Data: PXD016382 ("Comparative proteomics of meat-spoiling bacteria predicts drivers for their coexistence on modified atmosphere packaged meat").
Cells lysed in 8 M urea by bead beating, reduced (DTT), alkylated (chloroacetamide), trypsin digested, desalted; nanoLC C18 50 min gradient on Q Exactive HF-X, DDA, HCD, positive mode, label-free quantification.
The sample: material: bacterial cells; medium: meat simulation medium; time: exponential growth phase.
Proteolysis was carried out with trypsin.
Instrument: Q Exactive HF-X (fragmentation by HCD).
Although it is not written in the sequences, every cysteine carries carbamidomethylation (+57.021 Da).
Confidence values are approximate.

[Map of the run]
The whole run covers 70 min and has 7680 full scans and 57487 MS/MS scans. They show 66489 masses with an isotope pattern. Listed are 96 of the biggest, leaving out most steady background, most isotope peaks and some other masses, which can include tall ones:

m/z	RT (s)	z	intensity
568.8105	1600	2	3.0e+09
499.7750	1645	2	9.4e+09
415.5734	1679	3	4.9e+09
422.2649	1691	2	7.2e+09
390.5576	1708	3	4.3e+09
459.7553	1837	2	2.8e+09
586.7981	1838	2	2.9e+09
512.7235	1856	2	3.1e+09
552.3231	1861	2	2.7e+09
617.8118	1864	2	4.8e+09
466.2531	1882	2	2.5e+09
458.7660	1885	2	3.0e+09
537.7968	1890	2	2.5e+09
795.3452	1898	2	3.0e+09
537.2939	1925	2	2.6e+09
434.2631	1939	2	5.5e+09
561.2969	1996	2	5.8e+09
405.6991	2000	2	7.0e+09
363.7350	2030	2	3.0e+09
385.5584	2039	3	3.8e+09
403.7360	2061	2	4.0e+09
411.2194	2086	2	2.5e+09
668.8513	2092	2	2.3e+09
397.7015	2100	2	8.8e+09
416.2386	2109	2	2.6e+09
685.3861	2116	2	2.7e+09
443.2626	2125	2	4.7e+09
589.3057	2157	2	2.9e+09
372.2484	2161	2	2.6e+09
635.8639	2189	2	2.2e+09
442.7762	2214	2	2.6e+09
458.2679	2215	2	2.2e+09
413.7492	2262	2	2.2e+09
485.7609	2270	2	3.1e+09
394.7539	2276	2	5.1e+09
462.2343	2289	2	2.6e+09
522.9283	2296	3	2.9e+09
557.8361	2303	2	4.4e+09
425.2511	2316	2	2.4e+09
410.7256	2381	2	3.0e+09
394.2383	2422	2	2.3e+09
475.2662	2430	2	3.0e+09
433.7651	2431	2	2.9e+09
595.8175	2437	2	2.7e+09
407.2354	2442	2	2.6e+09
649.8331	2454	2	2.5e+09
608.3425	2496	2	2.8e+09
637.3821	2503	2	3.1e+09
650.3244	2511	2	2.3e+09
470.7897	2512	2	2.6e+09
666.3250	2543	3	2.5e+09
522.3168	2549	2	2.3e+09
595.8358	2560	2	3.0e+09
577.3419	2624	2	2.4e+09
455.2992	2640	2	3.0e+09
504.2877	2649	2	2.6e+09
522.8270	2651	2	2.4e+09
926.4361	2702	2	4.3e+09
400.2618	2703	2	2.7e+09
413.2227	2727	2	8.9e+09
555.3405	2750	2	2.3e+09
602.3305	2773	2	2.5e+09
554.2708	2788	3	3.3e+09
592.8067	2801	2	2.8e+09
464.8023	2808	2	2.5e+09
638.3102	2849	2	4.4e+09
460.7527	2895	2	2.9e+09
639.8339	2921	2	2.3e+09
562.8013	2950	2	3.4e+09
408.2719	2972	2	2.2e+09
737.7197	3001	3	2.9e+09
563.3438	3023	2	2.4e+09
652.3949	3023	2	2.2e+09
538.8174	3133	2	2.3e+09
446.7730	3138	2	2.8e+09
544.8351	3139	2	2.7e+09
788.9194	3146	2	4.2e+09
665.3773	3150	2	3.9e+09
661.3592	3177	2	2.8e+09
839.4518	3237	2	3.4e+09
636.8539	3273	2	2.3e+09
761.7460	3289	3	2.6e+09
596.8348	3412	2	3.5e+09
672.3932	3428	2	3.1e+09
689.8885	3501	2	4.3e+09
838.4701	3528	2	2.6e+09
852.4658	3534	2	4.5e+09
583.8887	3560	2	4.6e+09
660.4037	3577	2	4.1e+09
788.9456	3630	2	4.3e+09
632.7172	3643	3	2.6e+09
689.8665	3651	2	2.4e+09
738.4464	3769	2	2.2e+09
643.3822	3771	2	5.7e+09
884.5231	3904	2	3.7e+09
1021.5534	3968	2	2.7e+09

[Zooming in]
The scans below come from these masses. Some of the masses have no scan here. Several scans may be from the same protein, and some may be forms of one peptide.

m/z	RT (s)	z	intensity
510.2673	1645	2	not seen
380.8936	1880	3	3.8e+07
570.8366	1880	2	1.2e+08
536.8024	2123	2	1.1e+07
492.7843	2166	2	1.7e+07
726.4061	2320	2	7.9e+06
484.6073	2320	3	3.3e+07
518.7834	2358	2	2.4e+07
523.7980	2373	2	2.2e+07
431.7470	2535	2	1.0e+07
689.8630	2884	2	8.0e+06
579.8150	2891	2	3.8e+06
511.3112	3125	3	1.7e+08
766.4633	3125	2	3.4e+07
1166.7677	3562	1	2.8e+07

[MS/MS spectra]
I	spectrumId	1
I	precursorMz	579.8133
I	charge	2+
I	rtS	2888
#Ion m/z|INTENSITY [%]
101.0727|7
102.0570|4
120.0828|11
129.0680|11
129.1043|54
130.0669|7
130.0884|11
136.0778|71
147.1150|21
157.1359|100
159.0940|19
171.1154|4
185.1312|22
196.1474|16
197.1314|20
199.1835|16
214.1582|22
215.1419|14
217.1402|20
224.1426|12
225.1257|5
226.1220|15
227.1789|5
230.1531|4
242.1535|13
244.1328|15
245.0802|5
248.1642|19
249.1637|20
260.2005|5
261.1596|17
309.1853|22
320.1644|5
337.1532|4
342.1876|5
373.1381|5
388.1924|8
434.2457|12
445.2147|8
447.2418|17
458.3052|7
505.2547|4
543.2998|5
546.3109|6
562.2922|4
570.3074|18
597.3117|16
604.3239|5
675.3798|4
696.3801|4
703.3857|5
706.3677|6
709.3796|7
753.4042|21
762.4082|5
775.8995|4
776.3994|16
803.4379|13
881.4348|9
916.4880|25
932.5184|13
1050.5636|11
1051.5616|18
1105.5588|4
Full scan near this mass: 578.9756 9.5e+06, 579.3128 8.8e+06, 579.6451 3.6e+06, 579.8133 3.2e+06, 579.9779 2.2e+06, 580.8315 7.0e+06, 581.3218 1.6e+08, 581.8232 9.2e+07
Peak annotations:
m/z 147.1150: y1+
m/z 248.1642: y2+
m/z 434.2457: y3+
m/z 597.3117: y4+
m/z 696.3801: y5+
m/z 753.4042: y6+
m/z 242.1535: b2+
m/z 129.1043: y1-H2O+
m/z 130.0884: y1-NH3+
m/z 230.1531: y2-H2O+
m/z 224.1426: b2-H2O+
m/z 225.1257: b2-NH3+
m/z 388.1924: b3-NH3+
m/z 445.2147: b4-NH3+
m/z 543.2998: b5-H2O+
m/z 706.3677: b6-H2O+
m/z 101.0727: a1+
m/z 214.1582: a2+
m/z 570.3074: prec-H2O++
m/z 320.1644: internal-YGV
m/z 136.0778: Y immonium
m/z 159.0940: W immonium
Potential peptides:
1. QLYGVYWTK via the M+1 peak | near certain, 99%

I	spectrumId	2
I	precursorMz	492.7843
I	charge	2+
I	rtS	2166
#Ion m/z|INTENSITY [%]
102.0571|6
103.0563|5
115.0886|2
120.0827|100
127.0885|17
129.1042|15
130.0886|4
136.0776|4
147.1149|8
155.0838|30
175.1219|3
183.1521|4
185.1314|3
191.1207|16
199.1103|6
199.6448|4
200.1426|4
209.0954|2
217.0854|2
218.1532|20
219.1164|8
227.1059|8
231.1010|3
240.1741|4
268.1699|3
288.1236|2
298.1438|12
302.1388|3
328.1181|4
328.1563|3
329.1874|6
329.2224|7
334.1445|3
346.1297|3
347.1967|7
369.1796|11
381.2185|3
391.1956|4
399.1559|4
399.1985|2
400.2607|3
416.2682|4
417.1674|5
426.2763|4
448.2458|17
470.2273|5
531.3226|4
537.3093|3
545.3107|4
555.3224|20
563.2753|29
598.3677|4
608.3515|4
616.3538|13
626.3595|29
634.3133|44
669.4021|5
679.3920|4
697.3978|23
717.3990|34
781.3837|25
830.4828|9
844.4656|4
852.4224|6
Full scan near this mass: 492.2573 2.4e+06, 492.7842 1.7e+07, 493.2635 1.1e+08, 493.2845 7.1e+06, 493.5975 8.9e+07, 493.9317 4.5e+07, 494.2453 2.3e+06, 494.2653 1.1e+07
Peak annotations:
m/z 175.1219: y1+
m/z 416.2682: y3+
m/z 545.3107: y4+
m/z 616.3538: y5+
m/z 717.3990: y6+
m/z 830.4828: y7+
m/z 155.0838: b2+
m/z 268.1699: b3+
m/z 127.0885: a2+
m/z 240.1741: a3+
m/z 102.0571: E immonium
Potential peptides:
1. GPITAEIQR | near certain, 98%
Looks chimeric with: KVTPEAAFADTEAK [z=3] - y1+ 147.1149, y2+ 218.1532, b3+ 329.2224, y3+ 347.1967, b4+ 426.2763, y4+ 448.2458, b5+ 555.3224, y5+ 563.2753, b6+ 626.3595, y6+ 634.3133, b7+ 697.3978, y7+ 781.3837, b8+ 844.4656, y8+ 852.4224

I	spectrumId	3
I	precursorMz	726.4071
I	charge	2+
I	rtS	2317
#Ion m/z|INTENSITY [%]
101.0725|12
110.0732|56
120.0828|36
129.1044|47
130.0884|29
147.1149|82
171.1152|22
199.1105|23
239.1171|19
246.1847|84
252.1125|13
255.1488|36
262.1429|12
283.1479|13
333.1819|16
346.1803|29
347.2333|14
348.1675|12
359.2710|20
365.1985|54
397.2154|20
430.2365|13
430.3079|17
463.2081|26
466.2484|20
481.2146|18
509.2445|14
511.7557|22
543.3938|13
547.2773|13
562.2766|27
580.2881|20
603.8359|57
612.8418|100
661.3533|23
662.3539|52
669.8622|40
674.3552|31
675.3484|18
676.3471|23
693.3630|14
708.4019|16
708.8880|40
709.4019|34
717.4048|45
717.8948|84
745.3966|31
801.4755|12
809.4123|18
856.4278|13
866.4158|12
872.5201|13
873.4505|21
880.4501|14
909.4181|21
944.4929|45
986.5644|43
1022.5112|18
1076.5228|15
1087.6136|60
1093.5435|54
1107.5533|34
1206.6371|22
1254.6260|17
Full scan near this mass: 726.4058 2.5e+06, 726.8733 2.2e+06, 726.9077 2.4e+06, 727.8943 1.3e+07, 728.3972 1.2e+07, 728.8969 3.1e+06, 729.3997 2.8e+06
Peak annotations:
m/z 147.1149: y1+
m/z 246.1847: y2+
m/z 359.2710: y3+
m/z 430.3079: y4+
m/z 543.3938: y5+
m/z 801.4755: y7+
m/z 872.5201: y8+
m/z 986.5644: y9+
m/z 1087.6136: y10+
m/z 612.8418: y11++
m/z 669.8622: y12++
m/z 365.1985: b3+
m/z 466.2484: b4+
m/z 580.2881: b5+
m/z 909.4181: b8+
m/z 1022.5112: b9+
m/z 511.7557: b9++
m/z 1093.5435: b10+
m/z 547.2773: b10++
m/z 1206.6371: b11+
m/z 129.1044: y1-H2O+
m/z 130.0884: y1-NH3+
m/z 603.8359: y11-H2O++
m/z 661.3533: y12-NH3++
m/z 348.1675: b3-NH3+
m/z 562.2766: b5-H2O+
m/z 1076.5228: b10-NH3+
m/z 717.4048: prec-H2O++
m/z 717.8948: prec-NH3++
m/z 239.1171: internal-HT
m/z 252.1125: internal-NH
m/z 110.0732: H immonium
Potential peptides:
1. INHTNAEELAIVK | near certain, 99%
Looks chimeric with: TPFYAQAGGQVADK [z=2] - b2+ 199.1105, y2+ 262.1429, y3+ 333.1819, b3+ 346.1803, b4+ 509.2445, y7+ 674.3552, y8+ 745.3966, y9+ 873.4505, y10+ 944.4929, y11+ 1107.5533, y12+ 1254.6260

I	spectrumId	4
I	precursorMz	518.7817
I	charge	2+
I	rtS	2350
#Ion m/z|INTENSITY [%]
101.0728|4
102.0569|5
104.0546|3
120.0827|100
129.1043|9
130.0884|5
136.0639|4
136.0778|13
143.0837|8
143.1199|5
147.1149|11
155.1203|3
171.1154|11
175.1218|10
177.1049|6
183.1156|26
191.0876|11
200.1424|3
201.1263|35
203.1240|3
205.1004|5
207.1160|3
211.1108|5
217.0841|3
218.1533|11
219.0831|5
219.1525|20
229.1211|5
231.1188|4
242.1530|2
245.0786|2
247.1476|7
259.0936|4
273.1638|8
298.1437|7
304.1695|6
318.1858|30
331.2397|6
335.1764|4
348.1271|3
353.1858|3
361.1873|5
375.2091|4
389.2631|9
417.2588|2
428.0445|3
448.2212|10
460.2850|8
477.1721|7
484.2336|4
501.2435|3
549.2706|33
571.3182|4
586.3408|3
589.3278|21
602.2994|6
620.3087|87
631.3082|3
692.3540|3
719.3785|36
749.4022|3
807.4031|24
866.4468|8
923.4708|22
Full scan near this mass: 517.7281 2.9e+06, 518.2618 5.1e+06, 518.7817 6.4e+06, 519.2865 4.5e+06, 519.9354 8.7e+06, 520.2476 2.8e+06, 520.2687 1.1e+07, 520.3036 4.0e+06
Peak annotations:
m/z 175.1218: y1+
m/z 304.1695: y2+
m/z 361.1873: y3+
m/z 448.2212: y4+
m/z 549.2706: y5+
m/z 620.3087: y6+
m/z 719.3785: y7+
m/z 866.4468: y8+
m/z 923.4708: y9+
m/z 171.1154: b2+
m/z 318.1858: b3+
m/z 417.2588: b4+
m/z 602.2994: y6-H2O+
m/z 143.1199: a2+
m/z 389.2631: a4+
m/z 177.1049: internal-GF-CO
m/z 205.1004: internal-GF
m/z 219.1525: internal-FV-CO
m/z 247.1476: internal-FV
m/z 375.2091: internal-GFVA
m/z 102.0569: E immonium
m/z 120.0827: F immonium
Potential peptides:
1. LGFVATSGER | near certain, 99%
Looks chimeric with: EVSMEEIAK [z=2] - y1+ 147.1149, y2+ 218.1533, b2+ 229.1211, y3+ 331.2397, y4+ 460.2850, y5+ 589.3278, y7+ 807.4031

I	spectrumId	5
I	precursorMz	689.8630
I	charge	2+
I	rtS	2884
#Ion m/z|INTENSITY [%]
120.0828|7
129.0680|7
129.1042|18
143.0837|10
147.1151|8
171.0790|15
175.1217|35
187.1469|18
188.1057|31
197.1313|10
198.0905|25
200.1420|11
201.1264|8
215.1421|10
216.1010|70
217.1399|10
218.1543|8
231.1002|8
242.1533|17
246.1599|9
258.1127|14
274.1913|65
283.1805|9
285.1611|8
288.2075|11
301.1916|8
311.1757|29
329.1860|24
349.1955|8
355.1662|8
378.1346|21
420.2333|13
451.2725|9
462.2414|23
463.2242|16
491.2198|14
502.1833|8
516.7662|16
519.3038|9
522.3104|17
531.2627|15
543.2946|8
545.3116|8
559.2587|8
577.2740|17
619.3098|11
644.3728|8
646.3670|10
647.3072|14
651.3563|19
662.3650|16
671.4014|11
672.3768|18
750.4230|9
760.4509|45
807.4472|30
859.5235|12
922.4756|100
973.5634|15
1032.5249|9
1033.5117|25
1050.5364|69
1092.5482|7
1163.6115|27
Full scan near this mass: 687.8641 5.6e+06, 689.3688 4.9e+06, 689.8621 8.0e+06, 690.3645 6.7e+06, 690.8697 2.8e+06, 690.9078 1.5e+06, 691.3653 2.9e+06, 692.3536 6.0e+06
Peak annotations:
m/z 175.1217: y1+
m/z 288.2075: y2+
m/z 451.2725: y3+
m/z 522.3104: y4+
m/z 651.3563: y5+
m/z 750.4230: y6+
m/z 807.4472: y7+
m/z 922.4756: y8+
m/z 1050.5364: y9+
m/z 1163.6115: y10+
m/z 216.1010: b2+
m/z 329.1860: b3+
m/z 1032.5249: y9-H2O+
m/z 1033.5117: y9-NH3+
m/z 516.7662: y9-H2O++
m/z 198.0905: b2-H2O+
m/z 311.1757: b3-H2O+
m/z 188.1057: a2+
m/z 301.1916: a3+
m/z 187.1469: internal-TL-CO
m/z 197.1313: internal-TL-H2O
m/z 215.1421: internal-TL
m/z 242.1533: internal-LQ
m/z 463.2242: internal-VEAY
Potential peptides:
1. NTLQN[Deamidated]GVEAYLR | near certain, 99%

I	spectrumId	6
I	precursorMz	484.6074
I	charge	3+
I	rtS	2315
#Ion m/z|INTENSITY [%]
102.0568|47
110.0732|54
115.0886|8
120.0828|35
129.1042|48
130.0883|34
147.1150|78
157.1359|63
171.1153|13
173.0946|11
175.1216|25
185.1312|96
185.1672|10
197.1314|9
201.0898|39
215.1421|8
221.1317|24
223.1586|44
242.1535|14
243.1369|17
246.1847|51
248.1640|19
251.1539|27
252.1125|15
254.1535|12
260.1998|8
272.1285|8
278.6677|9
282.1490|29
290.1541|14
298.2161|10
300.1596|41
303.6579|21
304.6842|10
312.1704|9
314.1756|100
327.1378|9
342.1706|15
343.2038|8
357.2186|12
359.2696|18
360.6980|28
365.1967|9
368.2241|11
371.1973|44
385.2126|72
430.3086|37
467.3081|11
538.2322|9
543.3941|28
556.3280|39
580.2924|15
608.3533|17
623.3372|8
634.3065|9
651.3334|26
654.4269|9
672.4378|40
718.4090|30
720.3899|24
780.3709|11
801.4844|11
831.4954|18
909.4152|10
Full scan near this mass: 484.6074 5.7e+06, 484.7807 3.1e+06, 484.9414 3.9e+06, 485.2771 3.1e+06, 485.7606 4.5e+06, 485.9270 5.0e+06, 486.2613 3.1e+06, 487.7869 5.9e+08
The same neutral mass as scan 3, in a different charge state and at about the same time. The peaks in common include that scan's b5+, b8+, y1+, y2+, y3+, y4+, y5+ and y7+.
Peak annotations:
m/z 147.1150: y1+
m/z 246.1847: y2+
m/z 359.2696: y3+
m/z 430.3086: y4+
m/z 543.3941: y5+
m/z 672.4378: y6+
m/z 801.4844: y7+
m/z 365.1967: b3+
m/z 580.2924: b5+
m/z 651.3334: b6+
m/z 780.3709: b7+
m/z 909.4152: b8+
m/z 129.1042: y1-H2O+
m/z 130.0883: y1-NH3+
m/z 654.4269: y6-H2O+
m/z 634.3065: b6-NH3+
m/z 623.3372: a6+
m/z 298.2161: internal-LAI
m/z 314.1756: internal-ELA
m/z 102.0568: E immonium
m/z 110.0732: H immonium
Potential peptides:
1. INHTNAEELAIVK | near certain, 99%

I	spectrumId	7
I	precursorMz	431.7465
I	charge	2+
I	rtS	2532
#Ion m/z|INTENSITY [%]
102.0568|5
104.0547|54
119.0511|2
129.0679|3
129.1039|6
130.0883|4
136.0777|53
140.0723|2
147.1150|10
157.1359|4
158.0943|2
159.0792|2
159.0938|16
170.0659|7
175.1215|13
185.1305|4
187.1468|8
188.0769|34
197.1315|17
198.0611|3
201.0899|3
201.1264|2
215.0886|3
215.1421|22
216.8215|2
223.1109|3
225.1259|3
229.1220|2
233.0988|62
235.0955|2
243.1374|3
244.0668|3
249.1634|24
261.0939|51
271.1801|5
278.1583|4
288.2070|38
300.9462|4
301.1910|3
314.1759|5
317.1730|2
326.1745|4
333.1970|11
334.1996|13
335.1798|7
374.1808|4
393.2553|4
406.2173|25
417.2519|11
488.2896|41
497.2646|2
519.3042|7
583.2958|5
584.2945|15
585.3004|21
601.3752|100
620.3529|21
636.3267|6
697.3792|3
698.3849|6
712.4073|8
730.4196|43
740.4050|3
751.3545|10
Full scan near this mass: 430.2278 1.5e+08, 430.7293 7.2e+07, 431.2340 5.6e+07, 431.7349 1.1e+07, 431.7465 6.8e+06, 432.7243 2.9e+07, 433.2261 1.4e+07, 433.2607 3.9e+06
Peak annotations:
m/z 147.1150: y1+
m/z 278.1583: y2+
m/z 335.1798: y3+
m/z 406.2173: y4+
m/z 519.3042: y5+
m/z 620.3529: y6+
m/z 243.1374: b2+
m/z 129.1039: y1-H2O+
m/z 130.0883: y1-NH3+
m/z 225.1259: b2-H2O+
m/z 326.1745: b3-H2O+
m/z 102.0568: a1+
m/z 215.1421: a2+
m/z 104.0547: M immonium
Potential peptides:
1. EITIAGMK | very likely, 95%

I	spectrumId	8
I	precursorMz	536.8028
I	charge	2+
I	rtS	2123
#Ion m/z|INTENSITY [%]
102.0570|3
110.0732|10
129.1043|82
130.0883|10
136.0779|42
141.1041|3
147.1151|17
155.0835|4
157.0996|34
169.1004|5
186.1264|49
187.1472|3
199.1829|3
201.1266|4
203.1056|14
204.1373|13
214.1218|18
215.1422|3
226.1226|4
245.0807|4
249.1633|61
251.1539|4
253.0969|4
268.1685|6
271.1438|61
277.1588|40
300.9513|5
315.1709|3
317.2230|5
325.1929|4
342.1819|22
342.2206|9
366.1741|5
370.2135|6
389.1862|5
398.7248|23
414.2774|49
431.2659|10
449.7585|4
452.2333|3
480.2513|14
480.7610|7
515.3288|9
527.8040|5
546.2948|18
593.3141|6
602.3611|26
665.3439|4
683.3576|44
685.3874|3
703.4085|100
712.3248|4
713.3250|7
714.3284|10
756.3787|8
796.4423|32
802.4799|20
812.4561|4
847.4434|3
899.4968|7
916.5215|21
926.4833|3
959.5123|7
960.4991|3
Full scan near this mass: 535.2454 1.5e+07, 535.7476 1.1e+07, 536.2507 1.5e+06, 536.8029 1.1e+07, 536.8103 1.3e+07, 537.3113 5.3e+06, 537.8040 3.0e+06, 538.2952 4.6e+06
Peak annotations:
m/z 147.1151: y1+
m/z 204.1373: y2+
m/z 317.2230: y3+
m/z 431.2659: y4+
m/z 546.2948: y5+
m/z 683.3576: y6+
m/z 342.1819: y6++
m/z 796.4423: y7+
m/z 398.7248: y7++
m/z 959.5123: y8+
m/z 277.1588: b2+
m/z 756.3787: b6+
m/z 926.4833: b8+
m/z 129.1043: y1-H2O+
m/z 130.0883: y1-NH3+
m/z 186.1264: y2-H2O+
m/z 665.3439: y6-H2O+
m/z 249.1633: a2+
m/z 110.0732: H immonium
m/z 136.0779: Y immonium
Potential peptides:
1. LYIHDNLGK | near certain, 99%
Looks chimeric with: GVNVTSTPGIK [z=2] - b2+ 157.0996, b3+ 271.1438, b4+ 370.2135, y4+ 414.2774, y5+ 515.3288, y6+ 602.3611, y7+ 703.4085, y8+ 802.4799, y9+ 916.5215

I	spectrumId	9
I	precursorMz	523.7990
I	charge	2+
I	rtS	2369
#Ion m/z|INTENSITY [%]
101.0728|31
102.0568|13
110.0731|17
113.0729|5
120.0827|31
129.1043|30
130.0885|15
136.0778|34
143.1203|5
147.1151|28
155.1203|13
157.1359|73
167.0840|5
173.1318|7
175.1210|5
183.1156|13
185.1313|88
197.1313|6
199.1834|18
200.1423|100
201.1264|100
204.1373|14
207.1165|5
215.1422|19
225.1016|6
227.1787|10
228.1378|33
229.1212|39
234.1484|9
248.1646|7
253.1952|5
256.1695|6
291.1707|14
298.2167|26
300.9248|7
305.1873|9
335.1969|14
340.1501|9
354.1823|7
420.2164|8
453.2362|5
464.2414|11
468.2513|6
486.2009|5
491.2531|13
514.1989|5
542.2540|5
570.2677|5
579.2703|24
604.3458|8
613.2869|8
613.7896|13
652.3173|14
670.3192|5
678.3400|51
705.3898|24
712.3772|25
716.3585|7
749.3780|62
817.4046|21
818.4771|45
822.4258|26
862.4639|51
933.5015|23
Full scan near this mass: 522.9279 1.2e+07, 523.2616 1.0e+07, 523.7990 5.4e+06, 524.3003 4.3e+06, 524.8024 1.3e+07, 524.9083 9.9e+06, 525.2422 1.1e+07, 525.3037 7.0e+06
Peak annotations:
m/z 147.1151: y1+
m/z 234.1484: y2+
m/z 335.1969: y3+
m/z 464.2414: y4+
m/z 579.2703: y5+
m/z 678.3400: y6+
m/z 749.3780: y7+
m/z 862.4639: y8+
m/z 933.5015: y9+
m/z 185.1313: b2+
m/z 298.2167: b3+
m/z 129.1043: y1-H2O+
m/z 130.0885: y1-NH3+
m/z 157.1359: a2+
m/z 256.1695: internal-ALA
m/z 102.0568: E immonium
Potential peptides:
1. LALAVDETSK | near certain, 99%

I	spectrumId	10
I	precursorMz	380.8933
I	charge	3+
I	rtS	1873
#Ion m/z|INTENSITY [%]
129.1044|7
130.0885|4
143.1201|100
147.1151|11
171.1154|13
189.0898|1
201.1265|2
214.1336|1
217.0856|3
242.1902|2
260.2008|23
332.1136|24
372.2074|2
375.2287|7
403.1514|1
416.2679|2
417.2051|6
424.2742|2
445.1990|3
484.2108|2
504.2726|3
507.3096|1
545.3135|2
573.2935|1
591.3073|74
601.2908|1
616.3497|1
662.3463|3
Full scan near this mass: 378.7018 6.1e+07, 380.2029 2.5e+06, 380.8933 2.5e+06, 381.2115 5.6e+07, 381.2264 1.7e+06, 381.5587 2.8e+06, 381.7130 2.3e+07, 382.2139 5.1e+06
Relative to scan 2, this peptide measures about 156.10 Da heavier. The peaks in common include scan 2's y3+, y4+ and y5+. Shifted by that mass: that scan's b3+ to 424.2742 (b4+ here).
Peak annotations:
m/z 416.2679: y3+
m/z 545.3135: y4+
m/z 616.3497: y5+
m/z 214.1336: b2+
m/z 424.2742: b4+
m/z 507.3096: b5-H2O+
Potential peptides:
1. RGPITAEIQR | very likely, 90%

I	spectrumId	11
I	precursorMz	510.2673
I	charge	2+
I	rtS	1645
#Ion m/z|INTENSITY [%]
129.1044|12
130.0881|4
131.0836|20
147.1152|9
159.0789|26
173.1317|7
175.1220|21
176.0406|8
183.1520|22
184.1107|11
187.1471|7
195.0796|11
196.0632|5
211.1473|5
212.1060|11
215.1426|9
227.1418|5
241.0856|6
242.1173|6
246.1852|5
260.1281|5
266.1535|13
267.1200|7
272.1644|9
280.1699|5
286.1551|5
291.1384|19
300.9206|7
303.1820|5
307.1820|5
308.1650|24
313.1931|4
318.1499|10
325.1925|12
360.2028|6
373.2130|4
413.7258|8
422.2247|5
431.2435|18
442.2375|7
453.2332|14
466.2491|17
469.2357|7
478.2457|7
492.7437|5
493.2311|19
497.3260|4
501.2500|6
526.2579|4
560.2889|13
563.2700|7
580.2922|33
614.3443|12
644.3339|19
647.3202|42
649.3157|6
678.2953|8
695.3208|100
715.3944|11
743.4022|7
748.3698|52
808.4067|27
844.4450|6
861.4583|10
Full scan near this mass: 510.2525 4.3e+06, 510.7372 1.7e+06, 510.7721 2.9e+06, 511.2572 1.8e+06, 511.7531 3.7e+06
Peak annotations:
m/z 175.1220: y1+
m/z 360.2028: y3+
m/z 431.2435: y4+
m/z 560.2889: y5+
m/z 647.3202: y6+
m/z 748.3698: y7+
m/z 861.4583: y8+
m/z 159.0789: b2+
m/z 272.1644: b3+
m/z 373.2130: b4+
m/z 422.2247: y8-H2O++
m/z 442.2375: b5-H2O+
m/z 131.0836: a2+
Potential peptides:
1. SALTSEAANR | near certain, 99%

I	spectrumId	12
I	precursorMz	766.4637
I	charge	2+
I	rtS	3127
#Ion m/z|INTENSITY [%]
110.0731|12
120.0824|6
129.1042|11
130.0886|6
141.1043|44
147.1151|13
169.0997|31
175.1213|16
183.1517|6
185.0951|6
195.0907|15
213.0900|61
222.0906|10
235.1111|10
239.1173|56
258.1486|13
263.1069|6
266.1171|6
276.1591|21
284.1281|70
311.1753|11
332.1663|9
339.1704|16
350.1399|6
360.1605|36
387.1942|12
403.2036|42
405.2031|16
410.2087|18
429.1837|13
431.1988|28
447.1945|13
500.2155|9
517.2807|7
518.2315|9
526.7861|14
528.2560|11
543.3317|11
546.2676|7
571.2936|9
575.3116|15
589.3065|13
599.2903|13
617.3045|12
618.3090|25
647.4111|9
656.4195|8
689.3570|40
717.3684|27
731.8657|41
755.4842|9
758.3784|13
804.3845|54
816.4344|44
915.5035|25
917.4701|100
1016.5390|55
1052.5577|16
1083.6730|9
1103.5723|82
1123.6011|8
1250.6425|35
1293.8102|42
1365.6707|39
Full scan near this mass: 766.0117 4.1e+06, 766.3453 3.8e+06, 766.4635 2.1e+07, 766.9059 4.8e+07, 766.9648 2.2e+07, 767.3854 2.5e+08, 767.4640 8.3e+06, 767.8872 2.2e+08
Peak annotations:
m/z 175.1213: y1+
m/z 543.3317: y5+
m/z 656.4195: y6+
m/z 755.4842: y7+
m/z 1083.6730: y10+
m/z 1293.8102: y12+
m/z 647.4111: y12++
m/z 239.1173: b2+
m/z 110.0731: H immonium
Potential peptides:
1. THPLTNLVLPGITR | very likely, 90%
Looks chimeric with: APDFSVLDNGLEEK [z=2] - y1+ 147.1151, b2+ 169.0997, y2+ 276.1591, b3+ 284.1281, y3+ 405.2031, b4+ 431.1988, b5+ 518.2315, y5+ 575.3116, b6+ 617.3045, y6+ 689.3570, y7+ 804.3845, y8+ 917.4701, y9+ 1016.5390, y10+ 1103.5723, y11+ 1250.6425, y12+ 1365.6707

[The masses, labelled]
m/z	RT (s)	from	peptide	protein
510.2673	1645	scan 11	SALTSEAANR	garK
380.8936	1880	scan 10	RGPITAEIQR	dat
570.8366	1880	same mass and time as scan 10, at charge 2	RGPITAEIQR	dat
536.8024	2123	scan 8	LYIHDNLGK	GNAT family N-acetyltransferase (A0A1D2L2T6)
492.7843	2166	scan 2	GPITAEIQR	dat
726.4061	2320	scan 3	INHTNAEELAIVK	GNAT family N-acetyltransferase (A0A1D2L2T6)
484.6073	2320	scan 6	INHTNAEELAIVK	GNAT family N-acetyltransferase (A0A1D2L2T6)
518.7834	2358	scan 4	LGFVATSGER	GNAT family N-acetyltransferase (A0A1D2L2T6)
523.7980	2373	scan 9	LALAVDETSK	RNA pseudouridylate synthase (A0A1D2LPP1)
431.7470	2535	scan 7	EITIAGMK	RNA pseudouridylate synthase (A0A1D2LPP1)
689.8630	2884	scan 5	NTLQN[Deamidated]GVEAYLR	RNA pseudouridylate synthase (A0A1D2LPP1)
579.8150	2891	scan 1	QLYGVYWTK via the M+1 peak	RNA pseudouridylate synthase (A0A1D2LPP1)
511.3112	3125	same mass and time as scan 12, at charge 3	THPLTNLVLPGITR	dat
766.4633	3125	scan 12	THPLTNLVLPGITR	dat
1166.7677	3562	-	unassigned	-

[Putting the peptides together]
- Scans 1, 5, 7 and 9: 4 peptides of RNA pseudouridylate synthase (BTBSAS_90089, A0A1D2LPP1). These scans cover residues 101-122, 165-173 and 246-253 of its 284 residues.
- Scans 2, 10 and 12: 3 peptides of D-alanine aminotransferase (dat, A0A1D2L7U6). These scans cover residues 193-206 and 261-270 of its 283 residues.
- Scans 3, 4, 6 and 8: 3 peptides of GNAT family N-acetyltransferase (BTBSAS_90018, A0A1D2L2T6). These scans cover residues 6-18, 63-71 and 121-130 of its 150 residues.